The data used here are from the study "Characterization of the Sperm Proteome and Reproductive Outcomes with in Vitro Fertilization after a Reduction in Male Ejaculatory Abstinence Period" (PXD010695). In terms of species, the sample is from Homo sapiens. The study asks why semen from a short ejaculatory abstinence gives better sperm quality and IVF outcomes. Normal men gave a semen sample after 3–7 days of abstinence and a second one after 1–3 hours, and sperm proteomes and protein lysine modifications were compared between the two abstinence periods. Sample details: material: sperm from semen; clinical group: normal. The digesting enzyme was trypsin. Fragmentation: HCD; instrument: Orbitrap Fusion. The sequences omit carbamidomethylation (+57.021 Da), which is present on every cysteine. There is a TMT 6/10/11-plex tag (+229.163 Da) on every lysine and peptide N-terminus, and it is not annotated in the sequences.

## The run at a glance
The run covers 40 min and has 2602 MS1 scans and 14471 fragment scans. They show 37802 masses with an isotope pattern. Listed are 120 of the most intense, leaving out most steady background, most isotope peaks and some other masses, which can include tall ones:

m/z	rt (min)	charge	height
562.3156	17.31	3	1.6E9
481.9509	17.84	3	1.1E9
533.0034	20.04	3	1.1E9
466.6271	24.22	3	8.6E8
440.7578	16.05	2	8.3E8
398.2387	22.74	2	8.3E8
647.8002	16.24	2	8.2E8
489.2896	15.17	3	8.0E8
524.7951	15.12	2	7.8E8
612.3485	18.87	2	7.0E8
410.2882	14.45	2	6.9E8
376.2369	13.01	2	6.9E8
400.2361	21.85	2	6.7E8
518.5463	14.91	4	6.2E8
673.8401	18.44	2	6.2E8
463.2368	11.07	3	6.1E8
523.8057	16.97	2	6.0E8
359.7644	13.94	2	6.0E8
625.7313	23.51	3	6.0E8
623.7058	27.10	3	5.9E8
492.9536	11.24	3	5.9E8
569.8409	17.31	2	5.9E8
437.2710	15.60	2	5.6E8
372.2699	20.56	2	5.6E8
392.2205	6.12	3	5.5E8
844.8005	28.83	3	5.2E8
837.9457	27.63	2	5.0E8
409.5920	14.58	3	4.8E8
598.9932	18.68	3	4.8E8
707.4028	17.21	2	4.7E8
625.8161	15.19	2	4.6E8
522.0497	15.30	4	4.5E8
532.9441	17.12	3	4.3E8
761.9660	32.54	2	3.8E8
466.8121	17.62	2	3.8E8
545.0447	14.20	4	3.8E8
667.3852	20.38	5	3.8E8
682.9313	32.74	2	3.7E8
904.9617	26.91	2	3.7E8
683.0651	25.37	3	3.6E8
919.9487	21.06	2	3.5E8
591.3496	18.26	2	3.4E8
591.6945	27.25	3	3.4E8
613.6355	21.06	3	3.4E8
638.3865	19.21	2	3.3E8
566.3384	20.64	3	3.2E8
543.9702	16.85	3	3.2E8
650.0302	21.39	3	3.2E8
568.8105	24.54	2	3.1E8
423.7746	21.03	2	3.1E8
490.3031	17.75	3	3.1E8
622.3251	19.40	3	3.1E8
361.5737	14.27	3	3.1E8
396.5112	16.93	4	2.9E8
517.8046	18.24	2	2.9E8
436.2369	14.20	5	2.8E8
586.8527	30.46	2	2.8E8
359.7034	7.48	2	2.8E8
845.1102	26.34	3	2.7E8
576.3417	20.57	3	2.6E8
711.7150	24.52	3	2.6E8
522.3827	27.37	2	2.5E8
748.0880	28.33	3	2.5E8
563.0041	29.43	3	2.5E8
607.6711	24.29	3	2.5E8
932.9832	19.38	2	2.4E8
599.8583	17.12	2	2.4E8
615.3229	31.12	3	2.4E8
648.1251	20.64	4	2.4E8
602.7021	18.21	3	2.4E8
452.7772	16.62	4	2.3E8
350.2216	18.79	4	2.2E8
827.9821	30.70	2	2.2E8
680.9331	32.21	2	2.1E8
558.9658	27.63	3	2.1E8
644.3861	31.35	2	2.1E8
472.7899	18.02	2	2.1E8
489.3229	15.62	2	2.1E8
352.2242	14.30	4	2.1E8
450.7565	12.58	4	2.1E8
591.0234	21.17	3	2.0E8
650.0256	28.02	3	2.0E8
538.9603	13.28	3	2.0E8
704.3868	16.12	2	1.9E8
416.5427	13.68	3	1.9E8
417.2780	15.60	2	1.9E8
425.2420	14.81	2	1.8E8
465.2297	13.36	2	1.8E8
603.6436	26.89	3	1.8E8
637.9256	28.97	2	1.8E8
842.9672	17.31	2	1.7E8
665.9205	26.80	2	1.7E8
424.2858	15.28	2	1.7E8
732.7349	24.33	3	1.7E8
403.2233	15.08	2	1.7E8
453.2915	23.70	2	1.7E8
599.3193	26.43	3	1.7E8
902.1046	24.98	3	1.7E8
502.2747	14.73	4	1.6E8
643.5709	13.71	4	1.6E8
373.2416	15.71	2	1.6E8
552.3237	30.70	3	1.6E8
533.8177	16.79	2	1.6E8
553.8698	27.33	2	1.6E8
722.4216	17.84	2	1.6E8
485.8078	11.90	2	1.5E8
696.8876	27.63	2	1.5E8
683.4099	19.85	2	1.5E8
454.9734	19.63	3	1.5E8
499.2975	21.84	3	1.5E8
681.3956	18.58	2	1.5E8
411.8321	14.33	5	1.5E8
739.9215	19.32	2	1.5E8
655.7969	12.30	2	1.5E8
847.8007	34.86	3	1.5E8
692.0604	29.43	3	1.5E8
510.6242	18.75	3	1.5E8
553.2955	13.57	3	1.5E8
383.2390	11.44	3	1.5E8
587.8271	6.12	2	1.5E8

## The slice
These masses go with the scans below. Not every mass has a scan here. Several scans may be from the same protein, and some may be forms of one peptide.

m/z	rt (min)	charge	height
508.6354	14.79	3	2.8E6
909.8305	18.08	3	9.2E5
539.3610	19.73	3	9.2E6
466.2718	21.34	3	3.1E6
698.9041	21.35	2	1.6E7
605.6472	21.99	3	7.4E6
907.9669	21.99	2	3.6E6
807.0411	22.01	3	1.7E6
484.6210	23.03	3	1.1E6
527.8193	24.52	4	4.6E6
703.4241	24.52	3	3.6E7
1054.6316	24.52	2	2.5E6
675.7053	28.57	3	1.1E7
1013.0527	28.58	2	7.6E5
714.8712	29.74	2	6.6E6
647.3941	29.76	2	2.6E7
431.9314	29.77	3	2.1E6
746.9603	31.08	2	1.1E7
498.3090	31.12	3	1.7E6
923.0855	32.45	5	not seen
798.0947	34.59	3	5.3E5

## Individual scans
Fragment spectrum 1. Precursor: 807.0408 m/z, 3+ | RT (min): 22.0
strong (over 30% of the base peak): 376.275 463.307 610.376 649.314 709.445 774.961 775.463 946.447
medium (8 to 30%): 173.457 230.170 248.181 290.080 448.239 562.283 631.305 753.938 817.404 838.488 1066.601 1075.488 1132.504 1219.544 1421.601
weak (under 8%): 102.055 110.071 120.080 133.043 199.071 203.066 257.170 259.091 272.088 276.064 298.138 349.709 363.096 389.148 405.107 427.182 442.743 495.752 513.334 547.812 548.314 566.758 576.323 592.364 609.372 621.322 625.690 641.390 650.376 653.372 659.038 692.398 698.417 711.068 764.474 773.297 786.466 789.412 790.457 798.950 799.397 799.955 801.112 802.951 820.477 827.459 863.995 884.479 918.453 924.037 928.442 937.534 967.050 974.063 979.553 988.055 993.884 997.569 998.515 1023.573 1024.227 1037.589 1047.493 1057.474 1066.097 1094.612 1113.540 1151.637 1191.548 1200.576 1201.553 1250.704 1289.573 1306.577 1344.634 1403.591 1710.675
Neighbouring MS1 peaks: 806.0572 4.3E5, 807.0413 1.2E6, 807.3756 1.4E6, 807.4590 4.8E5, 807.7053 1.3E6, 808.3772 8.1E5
Match: W[Dioxidation]NSPAEEGSSDCEVFSK [probable, 90%]
Ion assignments: y1 376.275, y2 463.307, y3 610.376, y4 709.445, y5 838.488, y6 998.515, y7 1113.540, y8 1200.576, y10 1344.634, b1 448.239, b2 562.283, b3 649.314, b5 817.404, b6 946.447, b7 1075.488, b8 1132.504, b9 1219.544, b10 1306.577, b11 1421.601, b13 1710.675, y3-H2O 592.364, y5-H2O 820.477, b3-H2O 631.305, b5-H2O 799.397, b6-H2O 928.442, b7-H2O 1057.474, b11-H2O 1403.591, a3 621.322, a5 789.412, a6 918.453, a7 1047.493, a9 1191.548, int. SD 203.066, int. EE 259.091, int. DC 276.064, int. CE 290.080, int. PAE 298.138, int. SDC 363.096, int. CEV 389.148, int. DCE 405.107, int. PAEE 427.182, immonium E 102.055, immonium F 120.080, immonium C(cam) 133.043, cleaved tag 230.170

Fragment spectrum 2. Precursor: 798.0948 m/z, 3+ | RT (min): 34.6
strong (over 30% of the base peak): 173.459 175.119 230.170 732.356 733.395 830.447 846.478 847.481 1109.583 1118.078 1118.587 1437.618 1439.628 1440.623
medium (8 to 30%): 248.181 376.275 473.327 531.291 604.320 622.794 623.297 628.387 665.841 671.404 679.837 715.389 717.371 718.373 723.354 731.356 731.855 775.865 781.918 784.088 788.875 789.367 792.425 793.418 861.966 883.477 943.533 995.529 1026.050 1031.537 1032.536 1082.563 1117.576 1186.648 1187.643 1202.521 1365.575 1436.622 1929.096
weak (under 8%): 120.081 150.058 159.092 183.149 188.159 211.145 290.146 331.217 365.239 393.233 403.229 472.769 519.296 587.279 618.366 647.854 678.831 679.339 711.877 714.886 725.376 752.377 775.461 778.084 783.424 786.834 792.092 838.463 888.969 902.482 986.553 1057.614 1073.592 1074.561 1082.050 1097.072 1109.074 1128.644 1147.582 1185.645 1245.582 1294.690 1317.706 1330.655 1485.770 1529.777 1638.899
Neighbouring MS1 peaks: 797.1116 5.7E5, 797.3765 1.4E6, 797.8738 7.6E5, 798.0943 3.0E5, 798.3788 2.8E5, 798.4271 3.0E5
Match: TSTVDLPIENQLLWQIDR, carrying a sodium ion in place of a proton (+21.982 Da) at an undetermined site [probable, 90%]
Ion assignments: y1 175.119, y2 290.146, y3 403.229, y4 531.291, y5 717.371, y6 830.447, y9 1185.645, y11++ 725.376, y17++ 1031.537, b1 331.217, b3 519.296, b4 618.366, b5 733.395, b6 846.478, b7 943.533, y12-NH3 1529.777, b5-H2O 715.389, p-H2O+++ 792.092, p-NH3+++ 792.425, immonium W 159.092, cleaved tag 230.170, b6 13C 847.481, y9 13C 1186.648, y9 13C2 1187.643

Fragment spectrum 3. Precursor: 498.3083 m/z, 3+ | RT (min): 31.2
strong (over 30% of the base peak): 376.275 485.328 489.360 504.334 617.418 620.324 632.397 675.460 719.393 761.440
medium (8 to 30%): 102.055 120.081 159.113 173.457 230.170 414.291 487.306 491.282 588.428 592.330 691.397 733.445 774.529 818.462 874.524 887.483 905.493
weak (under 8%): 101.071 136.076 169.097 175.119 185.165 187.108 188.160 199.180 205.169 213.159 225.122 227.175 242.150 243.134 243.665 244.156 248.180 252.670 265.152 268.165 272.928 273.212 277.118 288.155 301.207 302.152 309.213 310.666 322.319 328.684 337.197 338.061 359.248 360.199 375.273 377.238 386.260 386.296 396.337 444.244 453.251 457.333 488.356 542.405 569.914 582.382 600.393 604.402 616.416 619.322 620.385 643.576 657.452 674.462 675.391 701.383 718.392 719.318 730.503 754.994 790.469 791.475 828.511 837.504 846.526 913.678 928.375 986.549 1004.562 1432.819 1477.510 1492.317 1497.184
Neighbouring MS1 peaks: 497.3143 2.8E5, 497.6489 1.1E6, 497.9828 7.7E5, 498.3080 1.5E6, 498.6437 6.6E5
Match: FNEVVSVLK [confident, 99%]
Ion assignments: y1 376.275, y2 489.360, y3 588.428, y4 675.460, y5 774.529, b1 377.238, b2 491.282, b3 620.324, b4 719.393, b5 818.462, b6 905.493, b7 1004.562, y1-NH3 359.248, y4-H2O 657.452, b4-H2O 701.383, b6-H2O 887.483, b7-H2O 986.549, a3 592.330, a4 691.397, a5 790.469, int. VS-CO 159.113, int. VS-H2O 169.097, int. VL-CO 185.165, int. VS 187.108, int. VL 213.159, immonium E 102.055, immonium F 120.081, cleaved tag 230.170
Likely interfering peptide: AIAFEIIQK, charge 3, m/z 497.65; its peaks: b2 414.291, b3 485.328, y2 504.334, y3 617.418, b4 632.397, y4 730.503, b5 761.440, b6 874.524

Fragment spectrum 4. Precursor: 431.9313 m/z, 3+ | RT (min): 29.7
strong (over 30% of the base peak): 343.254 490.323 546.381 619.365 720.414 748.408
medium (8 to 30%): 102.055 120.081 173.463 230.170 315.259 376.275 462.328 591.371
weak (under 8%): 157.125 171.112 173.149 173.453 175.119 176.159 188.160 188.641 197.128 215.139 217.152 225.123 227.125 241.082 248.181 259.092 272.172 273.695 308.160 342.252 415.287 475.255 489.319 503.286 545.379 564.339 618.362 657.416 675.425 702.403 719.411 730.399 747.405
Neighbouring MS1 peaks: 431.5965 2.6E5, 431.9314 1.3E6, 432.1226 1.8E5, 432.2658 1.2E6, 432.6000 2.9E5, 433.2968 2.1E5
Match: LFEELGK [confident, 99%]
Ion assignments: y1 376.275, y1++ 188.641, y2++ 217.152, y3 546.381, y3++ 273.695, y4 675.425, b1 343.254, b2 490.323, b3 619.365, b4 748.408, y2-H2O 415.287, y4-H2O 657.416, b4-H2O 730.399, a1 315.259, a2 462.328, a3 591.371, a4 720.414, int. LG 171.112, int. EE-H2O 241.082, int. EE 259.092, immonium E 102.055, immonium F 120.081, cleaved tag 230.170

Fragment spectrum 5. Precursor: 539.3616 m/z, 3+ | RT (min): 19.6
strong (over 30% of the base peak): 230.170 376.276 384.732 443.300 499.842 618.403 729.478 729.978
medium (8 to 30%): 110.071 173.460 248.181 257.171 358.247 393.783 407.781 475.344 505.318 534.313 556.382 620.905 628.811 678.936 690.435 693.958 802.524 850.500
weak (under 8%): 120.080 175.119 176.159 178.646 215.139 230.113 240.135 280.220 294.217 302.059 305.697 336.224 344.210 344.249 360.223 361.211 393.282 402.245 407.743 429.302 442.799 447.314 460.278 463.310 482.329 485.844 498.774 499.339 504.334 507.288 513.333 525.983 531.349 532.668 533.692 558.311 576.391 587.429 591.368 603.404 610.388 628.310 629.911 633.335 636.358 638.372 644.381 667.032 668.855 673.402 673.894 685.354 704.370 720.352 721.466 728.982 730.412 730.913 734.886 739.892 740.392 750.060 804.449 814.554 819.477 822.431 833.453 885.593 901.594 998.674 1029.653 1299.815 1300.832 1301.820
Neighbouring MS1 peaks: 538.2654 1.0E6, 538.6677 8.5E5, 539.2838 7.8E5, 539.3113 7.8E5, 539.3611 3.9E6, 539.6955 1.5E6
Match: KQVAIIEK [confident, 99%]
Ion assignments: y1 376.276, y2 505.318, y3 618.403, y5 802.524, y6 901.594, y7 1029.653, b1 587.429, b1++ 294.217, b2++ 358.247, b3 814.554, b3++ 407.781, b4 885.593, b4++ 443.300, b5 998.674, b5++ 499.842, b6++ 556.382, b7++ 620.905, cleaved tag 230.170

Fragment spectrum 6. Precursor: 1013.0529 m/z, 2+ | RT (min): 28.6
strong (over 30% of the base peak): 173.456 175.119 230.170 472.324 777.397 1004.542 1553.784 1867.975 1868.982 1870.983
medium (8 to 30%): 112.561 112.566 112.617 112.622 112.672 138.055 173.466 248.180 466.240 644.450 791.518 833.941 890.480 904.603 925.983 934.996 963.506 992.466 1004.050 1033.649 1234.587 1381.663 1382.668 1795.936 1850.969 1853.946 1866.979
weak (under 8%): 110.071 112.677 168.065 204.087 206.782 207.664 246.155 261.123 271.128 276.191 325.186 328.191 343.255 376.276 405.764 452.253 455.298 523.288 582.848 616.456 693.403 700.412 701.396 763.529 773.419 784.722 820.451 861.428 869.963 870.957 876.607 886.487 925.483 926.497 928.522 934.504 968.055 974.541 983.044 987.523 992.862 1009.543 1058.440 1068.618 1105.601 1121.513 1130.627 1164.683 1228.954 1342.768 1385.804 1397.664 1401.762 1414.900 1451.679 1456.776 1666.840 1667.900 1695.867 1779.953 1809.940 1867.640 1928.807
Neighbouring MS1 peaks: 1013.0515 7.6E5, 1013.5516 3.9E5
Match: GKFLEMCNDLLAR [confident, 99%]
Ion assignments: y1 175.119, y2 246.155, y4 472.324, y6 701.396, y7 861.428, y8 992.466, y9 1121.513, y10 1234.587, y11 1381.663, y12++ 869.963, b2 644.450, b3 791.518, b4 904.603, b5 1033.649, b6 1164.683, b6++ 582.848, b9 1553.784, b9++ 777.397, b10++ 833.941, b11 1779.953, b11++ 890.480, b12 1850.969, y4-NH3 455.298, a2 616.456, a3 763.529, a4 876.607, p-H2O++ 1004.050, p-NH3++ 1004.542, cleaved tag 230.170, y11 13C 1382.668

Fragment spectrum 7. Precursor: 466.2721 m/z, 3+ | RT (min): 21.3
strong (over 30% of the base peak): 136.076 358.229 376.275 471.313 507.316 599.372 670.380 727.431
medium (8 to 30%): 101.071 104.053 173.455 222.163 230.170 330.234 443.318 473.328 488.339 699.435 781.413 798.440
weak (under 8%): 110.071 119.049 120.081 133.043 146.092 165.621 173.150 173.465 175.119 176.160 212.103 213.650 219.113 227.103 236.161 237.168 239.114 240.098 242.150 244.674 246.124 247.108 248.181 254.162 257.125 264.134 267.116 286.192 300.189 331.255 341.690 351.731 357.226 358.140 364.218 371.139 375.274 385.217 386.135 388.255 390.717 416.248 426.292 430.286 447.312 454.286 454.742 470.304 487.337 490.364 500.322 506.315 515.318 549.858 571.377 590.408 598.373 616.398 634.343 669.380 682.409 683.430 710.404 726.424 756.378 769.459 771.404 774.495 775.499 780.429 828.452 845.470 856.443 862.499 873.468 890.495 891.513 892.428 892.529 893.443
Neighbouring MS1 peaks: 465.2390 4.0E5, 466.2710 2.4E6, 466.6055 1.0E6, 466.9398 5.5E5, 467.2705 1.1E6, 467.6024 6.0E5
Match: QIQQYMK [confident, 99%]
Ion assignments: y1 376.275, y2 507.316, y2++ 254.162, y3 670.380, y4 798.440, b1 358.229, b2 471.313, b3 599.372, b4 727.431, b5 890.495, y4-H2O 780.429, y4-NH3 781.413, b2-NH3 454.286, b4-NH3 710.404, b5-NH3 873.468, a1 330.234, a2 443.318, a3 571.377, a4 699.435, a5 862.499, int. IQ 242.150, int. QQ 257.125, immonium Q 101.071, immonium M 104.053, immonium Y 136.076, cleaved tag 230.170

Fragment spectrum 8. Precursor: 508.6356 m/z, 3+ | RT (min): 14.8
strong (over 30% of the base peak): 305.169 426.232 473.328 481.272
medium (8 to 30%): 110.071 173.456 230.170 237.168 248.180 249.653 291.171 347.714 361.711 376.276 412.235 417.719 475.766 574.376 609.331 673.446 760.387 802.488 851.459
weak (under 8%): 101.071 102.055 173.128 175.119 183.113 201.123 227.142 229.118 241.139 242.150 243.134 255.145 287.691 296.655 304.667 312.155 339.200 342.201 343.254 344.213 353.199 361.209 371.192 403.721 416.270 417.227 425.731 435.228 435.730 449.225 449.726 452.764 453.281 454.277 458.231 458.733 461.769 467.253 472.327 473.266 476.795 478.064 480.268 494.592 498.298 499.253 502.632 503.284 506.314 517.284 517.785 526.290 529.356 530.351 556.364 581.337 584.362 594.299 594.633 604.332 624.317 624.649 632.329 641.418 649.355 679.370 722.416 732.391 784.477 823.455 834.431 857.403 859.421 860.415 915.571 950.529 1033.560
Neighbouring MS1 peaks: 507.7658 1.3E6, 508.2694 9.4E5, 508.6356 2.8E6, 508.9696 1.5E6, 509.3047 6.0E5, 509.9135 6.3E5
Match: NHQLEVTPK [confident, 99%]
Ion assignments: y1 376.276, y2 473.328, y2++ 237.168, y3 574.376, y3++ 287.691, y4 673.446, y5 802.488, y6 915.571, b1 344.213, b2 481.272, b2++ 241.139, b3 609.331, b3++ 305.169, b4 722.416, b4++ 361.711, b5 851.459, b5++ 426.232, b6 950.529, b6++ 475.766, b7++ 526.290, y3-H2O 556.364, y5-H2O 784.477, b3-NH3++ 296.655, b4-NH3++ 353.199, b5-NH3 834.431, b5-H2O++ 417.227, b5-NH3++ 417.719, b6-NH3++ 467.253, b7-H2O 1033.560, b7-H2O++ 517.284, a2 453.281, a3 581.337, p-H2O+++ 502.632, int. VT-CO 173.128, int. VT-H2O 183.113, int. VT 201.123, int. EV 229.118, int. QL 242.150, int. LE 243.134, int. LEV 342.201, int. QLE 371.192, immonium Q 101.071, immonium E 102.055, immonium H 110.071, cleaved tag 230.170, b7-H2O++ 13C 517.785

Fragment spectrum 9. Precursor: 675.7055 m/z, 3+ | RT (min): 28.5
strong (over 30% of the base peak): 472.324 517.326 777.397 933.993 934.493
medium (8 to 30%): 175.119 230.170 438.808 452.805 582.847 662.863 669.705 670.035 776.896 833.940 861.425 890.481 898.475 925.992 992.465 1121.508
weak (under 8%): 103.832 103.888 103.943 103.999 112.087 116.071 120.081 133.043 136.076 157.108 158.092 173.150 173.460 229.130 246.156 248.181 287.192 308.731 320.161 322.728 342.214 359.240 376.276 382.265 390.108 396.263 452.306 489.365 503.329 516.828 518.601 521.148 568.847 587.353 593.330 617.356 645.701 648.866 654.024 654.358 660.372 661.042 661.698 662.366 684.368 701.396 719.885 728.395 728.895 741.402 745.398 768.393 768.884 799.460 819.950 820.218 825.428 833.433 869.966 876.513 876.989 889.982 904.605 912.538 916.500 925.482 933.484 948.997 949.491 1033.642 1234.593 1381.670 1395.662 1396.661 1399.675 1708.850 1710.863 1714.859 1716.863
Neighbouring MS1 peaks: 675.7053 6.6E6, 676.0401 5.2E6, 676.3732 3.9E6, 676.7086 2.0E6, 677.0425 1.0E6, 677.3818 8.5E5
Same neutral mass as scan 6, in a different charge state and at about the same time. Recurring here: scan 6's y4, y6, y7, y8, y9, y10, y11 and y12++.
Match: GKFLEMCNDLLAR [confident, 99%]
Ion assignments: y1 175.119, y2 246.156, y3 359.240, y4 472.324, y5 587.353, y6 701.396, y7 861.425, y8 992.465, y9 1121.508, y10 1234.593, y11 1381.670, y12++ 869.966, b1 287.192, b2++ 322.728, b3++ 396.263, b4 904.605, b4++ 452.805, b5 1033.642, b5++ 517.326, b6++ 582.847, b7++ 662.863, b8++ 719.885, b9++ 777.397, b10++ 833.940, b11++ 890.481, b12++ 925.992, y1-H2O 157.108, y1-NH3 158.092, y2-NH3 229.130, y3-NH3 342.214, y6-NH3 684.368, b9-H2O++ 768.393, b9-NH3++ 768.884, b10-NH3++ 825.428, p-H2O+++ 669.705, p-NH3+++ 670.035, int. CND 390.108, int. MCND 521.148, immonium R-NH3 112.087, immonium F 120.081, immonium C(cam) 133.043, cleaved tag 230.170

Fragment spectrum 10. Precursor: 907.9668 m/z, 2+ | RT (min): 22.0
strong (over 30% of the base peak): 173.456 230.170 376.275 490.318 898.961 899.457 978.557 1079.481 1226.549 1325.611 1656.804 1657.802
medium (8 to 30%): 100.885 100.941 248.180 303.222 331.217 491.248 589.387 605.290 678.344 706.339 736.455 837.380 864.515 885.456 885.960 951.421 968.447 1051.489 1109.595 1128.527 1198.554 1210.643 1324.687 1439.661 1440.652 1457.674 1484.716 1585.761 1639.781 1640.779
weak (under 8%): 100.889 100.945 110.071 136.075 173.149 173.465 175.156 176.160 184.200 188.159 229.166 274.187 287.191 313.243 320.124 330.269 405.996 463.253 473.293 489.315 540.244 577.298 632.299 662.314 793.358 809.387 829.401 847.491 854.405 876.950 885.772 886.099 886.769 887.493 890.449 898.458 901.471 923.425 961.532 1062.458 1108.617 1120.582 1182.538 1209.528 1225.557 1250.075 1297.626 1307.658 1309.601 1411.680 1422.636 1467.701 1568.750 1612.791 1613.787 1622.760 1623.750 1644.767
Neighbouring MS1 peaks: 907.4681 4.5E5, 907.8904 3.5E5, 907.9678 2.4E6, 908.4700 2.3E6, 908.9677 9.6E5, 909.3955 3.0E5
Match: TCNTMNQFVNK [confident, 99%]
Ion assignments: y1 376.275, y2 490.318, y3 589.387, y4 736.455, y5 864.515, y6 978.557, y7 1109.595, y8 1210.643, y9 1324.687, y10 1484.716, b1 331.217, b2 491.248, b3 605.290, b4 706.339, b5 837.380, b6 951.421, b7 1079.481, b8 1226.549, b9 1325.611, b10 1439.661, y2-NH3 473.293, y5-NH3 847.491, y6-NH3 961.532, y9-NH3 1307.658, y10-NH3 1467.701, b7-NH3 1062.458, b8-NH3 1209.528, b10-NH3 1422.636, a1 303.222, a2 463.253, a3 577.298, a4 678.344, a5 809.387, a6 923.425, a7 1051.489, a8 1198.554, a9 1297.626, p-H2O++ 898.961, p-NH3++ 899.457, cleaved tag 230.170

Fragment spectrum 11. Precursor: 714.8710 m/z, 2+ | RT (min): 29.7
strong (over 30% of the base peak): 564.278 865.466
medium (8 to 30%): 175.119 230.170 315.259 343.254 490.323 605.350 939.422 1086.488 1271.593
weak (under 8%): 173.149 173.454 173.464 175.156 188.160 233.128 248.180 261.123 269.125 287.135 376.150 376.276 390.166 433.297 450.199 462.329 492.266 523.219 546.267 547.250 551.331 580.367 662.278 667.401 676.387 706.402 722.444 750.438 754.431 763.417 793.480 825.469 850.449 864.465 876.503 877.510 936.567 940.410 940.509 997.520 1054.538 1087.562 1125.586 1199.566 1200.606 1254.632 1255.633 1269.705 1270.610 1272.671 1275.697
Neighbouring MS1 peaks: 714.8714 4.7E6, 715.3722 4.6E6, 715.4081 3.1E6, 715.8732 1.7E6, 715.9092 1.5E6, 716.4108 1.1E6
Match: LFPYDPYER [confident, 99%]
Ion assignments: y1 175.119, y4 564.278, y7 939.422, y8 1086.488, b1 343.254, b2 490.323, b4 750.438, b5 865.466, b7 1125.586, b8 1254.632, y2-NH3 287.135, y3-NH3 450.199, y4-H2O 546.267, y4-NH3 547.250, y5-NH3 662.278, a1 315.259, a2 462.329, a4 722.444, int. PY-CO 233.128, int. PY 261.123, int. PYD 376.150, int. PYE 390.166, int. FPYD 523.219, cleaved tag 230.170, b8 13C 1255.633
Likely interfering peptide: LFDASSFGK, charge 2, m/z 715.41; its peaks: y1 376.276, y2 433.297, y3 580.367, b3 605.350, y4 667.401, b4 676.387, y5 754.431, b5 763.417, y6 825.469, b6 850.449, b7 997.520, b8 1054.538, y8 1087.562

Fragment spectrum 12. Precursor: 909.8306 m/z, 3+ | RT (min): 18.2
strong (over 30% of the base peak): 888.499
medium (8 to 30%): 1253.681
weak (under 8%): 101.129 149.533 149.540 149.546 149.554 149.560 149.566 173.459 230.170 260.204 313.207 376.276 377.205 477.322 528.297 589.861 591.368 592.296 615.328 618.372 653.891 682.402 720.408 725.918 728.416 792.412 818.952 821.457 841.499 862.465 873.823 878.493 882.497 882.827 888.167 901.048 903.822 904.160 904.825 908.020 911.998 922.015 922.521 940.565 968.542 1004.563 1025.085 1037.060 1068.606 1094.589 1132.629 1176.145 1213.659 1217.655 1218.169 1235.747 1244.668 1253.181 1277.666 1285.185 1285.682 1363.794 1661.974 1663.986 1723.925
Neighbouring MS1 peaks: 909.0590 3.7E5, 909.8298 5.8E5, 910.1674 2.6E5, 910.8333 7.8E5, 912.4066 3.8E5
Match: M[Oxidation]SQSIIVSGESGAGKTENTK [confident, 99%]
Ion assignments: y1 376.276, y2 477.322, y3 591.368, y4 720.408, y5 821.457, y6++ 589.861, y7 1235.747, y7++ 618.372, y8++ 653.891, y9 1363.794, y9++ 682.402, y10++ 725.918, y12++ 818.952, y13 1723.925, y13++ 862.465, y14++ 911.998, y15++ 968.542, y16++ 1025.085, y17++ 1068.606, y18++ 1132.629, y19++ 1176.145, b1 377.205, b3 592.296, b5 792.412, b7 1004.563, b10 1277.666, b3-CH4SO 528.297, b4-CH4SO 615.328, b5-CH4SO 728.416, b6-CH4SO 841.499, b7-CH4SO 940.565, b10-CH4SO 1213.659, p-CH4SO+++ 888.499, p-H2O+++ 903.822, p-NH3+++ 904.160, cleaved tag 230.170

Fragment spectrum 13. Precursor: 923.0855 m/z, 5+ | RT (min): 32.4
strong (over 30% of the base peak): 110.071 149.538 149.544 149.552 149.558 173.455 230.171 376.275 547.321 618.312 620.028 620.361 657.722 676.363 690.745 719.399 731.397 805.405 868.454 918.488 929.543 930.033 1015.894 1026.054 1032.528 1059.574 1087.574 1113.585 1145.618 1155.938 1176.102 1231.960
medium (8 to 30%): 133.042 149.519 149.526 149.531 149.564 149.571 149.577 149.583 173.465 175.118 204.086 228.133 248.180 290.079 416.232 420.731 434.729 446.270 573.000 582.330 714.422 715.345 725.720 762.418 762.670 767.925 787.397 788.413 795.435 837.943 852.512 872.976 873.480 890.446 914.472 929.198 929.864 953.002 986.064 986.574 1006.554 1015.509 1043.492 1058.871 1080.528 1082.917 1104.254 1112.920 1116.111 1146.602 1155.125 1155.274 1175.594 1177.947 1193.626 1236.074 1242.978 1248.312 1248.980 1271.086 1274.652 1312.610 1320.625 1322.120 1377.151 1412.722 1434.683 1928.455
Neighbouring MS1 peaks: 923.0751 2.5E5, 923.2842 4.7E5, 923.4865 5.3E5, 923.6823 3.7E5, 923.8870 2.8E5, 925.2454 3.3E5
Match: QMELHPDKPPILLVAGKDDMEMCELNLEETGLTR selected as M+1 [confident, 99%]
Ion assignments: y1 175.118, y4 446.270, y5 547.321, y6 676.363, y7 805.405, y8 918.488, y9 1032.528, y10 1145.618, y11 1274.652, y12 1434.683, y20++ 1271.086, y21++ 1320.625, y22++ 1377.151, y29+++ 1248.312, b3 618.312, b4 731.397, b5 868.454, b5++ 434.729, b7 1080.528, b8++ 719.399, b9++ 767.925, b11+++ 582.330, b12++ 929.543, b12+++ 620.028, b13++ 986.064, b13+++ 657.722, b14+++ 690.745, b15+++ 714.422, b17+++ 852.512, b19+++ 929.198, b21+++ 1015.894, b22+++ 1059.574, b23+++ 1112.920, b24+++ 1155.938, b25+++ 1193.626, y7-H2O 787.397, y9-NH3 1015.509, int. LN 228.133, int. CE 290.079, immonium H 110.071, immonium C(cam) 133.042, cleaved tag 230.171, b12+++ 13C 620.361, b13++ 13C 986.574

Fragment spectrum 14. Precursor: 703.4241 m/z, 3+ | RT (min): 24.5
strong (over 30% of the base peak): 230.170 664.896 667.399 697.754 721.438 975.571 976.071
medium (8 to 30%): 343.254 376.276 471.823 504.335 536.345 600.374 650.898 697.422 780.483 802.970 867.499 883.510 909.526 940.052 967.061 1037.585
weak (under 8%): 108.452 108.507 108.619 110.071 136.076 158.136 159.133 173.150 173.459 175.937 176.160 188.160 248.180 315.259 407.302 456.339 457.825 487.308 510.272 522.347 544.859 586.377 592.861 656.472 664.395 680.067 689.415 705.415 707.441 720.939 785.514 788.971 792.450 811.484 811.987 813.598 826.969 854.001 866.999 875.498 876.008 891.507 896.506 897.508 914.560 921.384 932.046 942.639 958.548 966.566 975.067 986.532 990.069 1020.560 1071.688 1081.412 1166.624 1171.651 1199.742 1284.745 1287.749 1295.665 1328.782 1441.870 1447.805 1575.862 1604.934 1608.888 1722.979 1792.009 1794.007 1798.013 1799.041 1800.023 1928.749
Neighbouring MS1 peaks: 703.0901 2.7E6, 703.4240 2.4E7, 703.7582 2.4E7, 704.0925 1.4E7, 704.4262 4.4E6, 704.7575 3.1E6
Match: ILKEEQELYQK [confident, 99%]
Ion assignments: y1 376.276, y2 504.335, y3 667.399, y4 780.483, y5 909.526, y6 1037.585, y7 1166.624, y8 1295.665, y9++ 826.969, y10++ 883.510, b1 343.254, b2 456.339, b3 813.598, b3++ 407.302, b4 942.639, b4++ 471.823, b5 1071.688, b5++ 536.345, b6 1199.742, b6++ 600.374, b7 1328.782, b7++ 664.896, b8 1441.870, b8++ 721.438, b9 1604.934, b9++ 802.970, b10++ 866.999, y2-NH3 487.308, y5-H2O 891.507, y6-NH3 1020.560, a1 315.259, p-H2O+++ 697.422, p-NH3+++ 697.754, immonium Y 136.076, cleaved tag 230.170, b10++ 13C 867.499

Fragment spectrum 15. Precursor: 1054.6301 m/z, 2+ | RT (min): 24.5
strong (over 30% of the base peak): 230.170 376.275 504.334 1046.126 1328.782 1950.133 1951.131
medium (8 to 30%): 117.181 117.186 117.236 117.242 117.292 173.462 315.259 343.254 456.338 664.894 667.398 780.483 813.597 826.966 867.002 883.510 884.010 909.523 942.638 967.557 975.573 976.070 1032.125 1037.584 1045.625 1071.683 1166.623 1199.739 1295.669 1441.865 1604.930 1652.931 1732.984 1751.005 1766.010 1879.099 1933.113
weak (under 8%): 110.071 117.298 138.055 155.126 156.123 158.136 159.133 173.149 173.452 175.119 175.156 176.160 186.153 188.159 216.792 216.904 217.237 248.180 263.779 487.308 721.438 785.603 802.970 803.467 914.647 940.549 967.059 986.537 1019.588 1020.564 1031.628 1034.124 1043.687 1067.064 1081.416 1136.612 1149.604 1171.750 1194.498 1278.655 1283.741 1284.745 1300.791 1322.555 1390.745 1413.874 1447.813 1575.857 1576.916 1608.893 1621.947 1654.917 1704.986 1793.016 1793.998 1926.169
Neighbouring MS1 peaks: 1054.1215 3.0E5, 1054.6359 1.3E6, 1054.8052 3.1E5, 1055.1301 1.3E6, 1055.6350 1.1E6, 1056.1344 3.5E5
The same neutral mass as scan 14, at another charge and at about the same time. Recurring here: that scan's y3, y4, y5, y6, y7, y8, y9++ and y10++.
Match: ILKEEQELYQK [confident, 99%]
Ion assignments: y1 376.275, y2 504.334, y3 667.398, y4 780.483, y5 909.523, y6 1037.584, y7 1166.623, y8 1295.669, y9 1652.931, y9++ 826.966, y10 1766.010, y10++ 883.510, b1 343.254, b2 456.338, b3 813.597, b4 942.638, b5 1071.683, b6 1199.739, b7 1328.782, b7++ 664.894, b8 1441.865, b8++ 721.438, b9 1604.930, b9++ 802.970, b10 1732.984, b10++ 867.002, y2-NH3 487.308, y6-NH3 1020.564, y7-NH3 1149.604, a1 315.259, a3 785.603, a4 914.647, a5 1043.687, a6 1171.750, a7 1300.791, a8 1413.874, a10 1704.986, p-H2O++ 1045.625, p-NH3++ 1046.126, cleaved tag 230.170, b9++ 13C 803.467, y10++ 13C 884.010

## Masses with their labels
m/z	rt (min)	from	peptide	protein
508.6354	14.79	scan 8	NHQLEVTPK	TAOK3
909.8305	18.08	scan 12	M[Oxidation]SQSIIVSGESGAGKTENTK	MYO6
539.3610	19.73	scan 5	KQVAIIEK	TAOK3
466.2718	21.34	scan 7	QIQQYMK	HSPA4
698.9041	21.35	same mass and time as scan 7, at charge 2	QIQQYMK	HSPA4
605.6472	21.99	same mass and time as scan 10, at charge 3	TCNTMNQFVNK	COPS6
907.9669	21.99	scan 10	TCNTMNQFVNK	COPS6
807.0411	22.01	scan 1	W[Dioxidation]NSPAEEGSSDCEVFSK	HSPA4
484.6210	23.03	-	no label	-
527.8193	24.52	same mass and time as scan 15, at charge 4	ILKEEQELYQK	MYO6
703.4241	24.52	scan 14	ILKEEQELYQK	MYO6
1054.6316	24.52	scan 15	ILKEEQELYQK	MYO6
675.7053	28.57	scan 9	GKFLEMCNDLLAR	HSPA4
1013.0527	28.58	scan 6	GKFLEMCNDLLAR	HSPA4
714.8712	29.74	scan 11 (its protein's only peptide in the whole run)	LFPYDPYER	GSTO2 (rests on one peptide)
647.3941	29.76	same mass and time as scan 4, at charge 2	LFEELGK	HSPA4 (or a close relative)
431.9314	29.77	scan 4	LFEELGK	HSPA4 (or a close relative)
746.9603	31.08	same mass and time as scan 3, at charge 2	FNEVVSVLK	MYO6
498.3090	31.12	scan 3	FNEVVSVLK	MYO6
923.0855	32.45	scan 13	QMELHPDKPPILLVAGKDDMEMCELNLEETGLTR selected as M+1	MYO6
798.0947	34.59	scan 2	TSTVDLPIENQLLWQIDR, carrying a sodium ion in place of a proton (+21.982 Da) at an undetermined site	HSPA4

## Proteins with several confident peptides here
- Scans 1, 2, 4, 6, 7 and 9: 5 peptides of Heat shock 70 kDa protein 4 (HSPA4, P34932). These scans cover residues 304-316, 406-422, 574-591 and 698-711 of its 840 residues. 1 of the peptides could also come from a close relative.
- Scans 3, 12, 13, 14 and 15: 4 peptides of Unconventional myosin-VI (MYO6, Q9UM54). These scans cover residues 143-162, 488-498, 853-861 and 1214-1247 of its 1294 residues.
- Scans 5 and 8: 2 peptides of Serine/threonine-protein kinase TAO3 (TAOK3, Q9H2K8). These scans cover residues 514-521 and 739-747 of its 898 residues.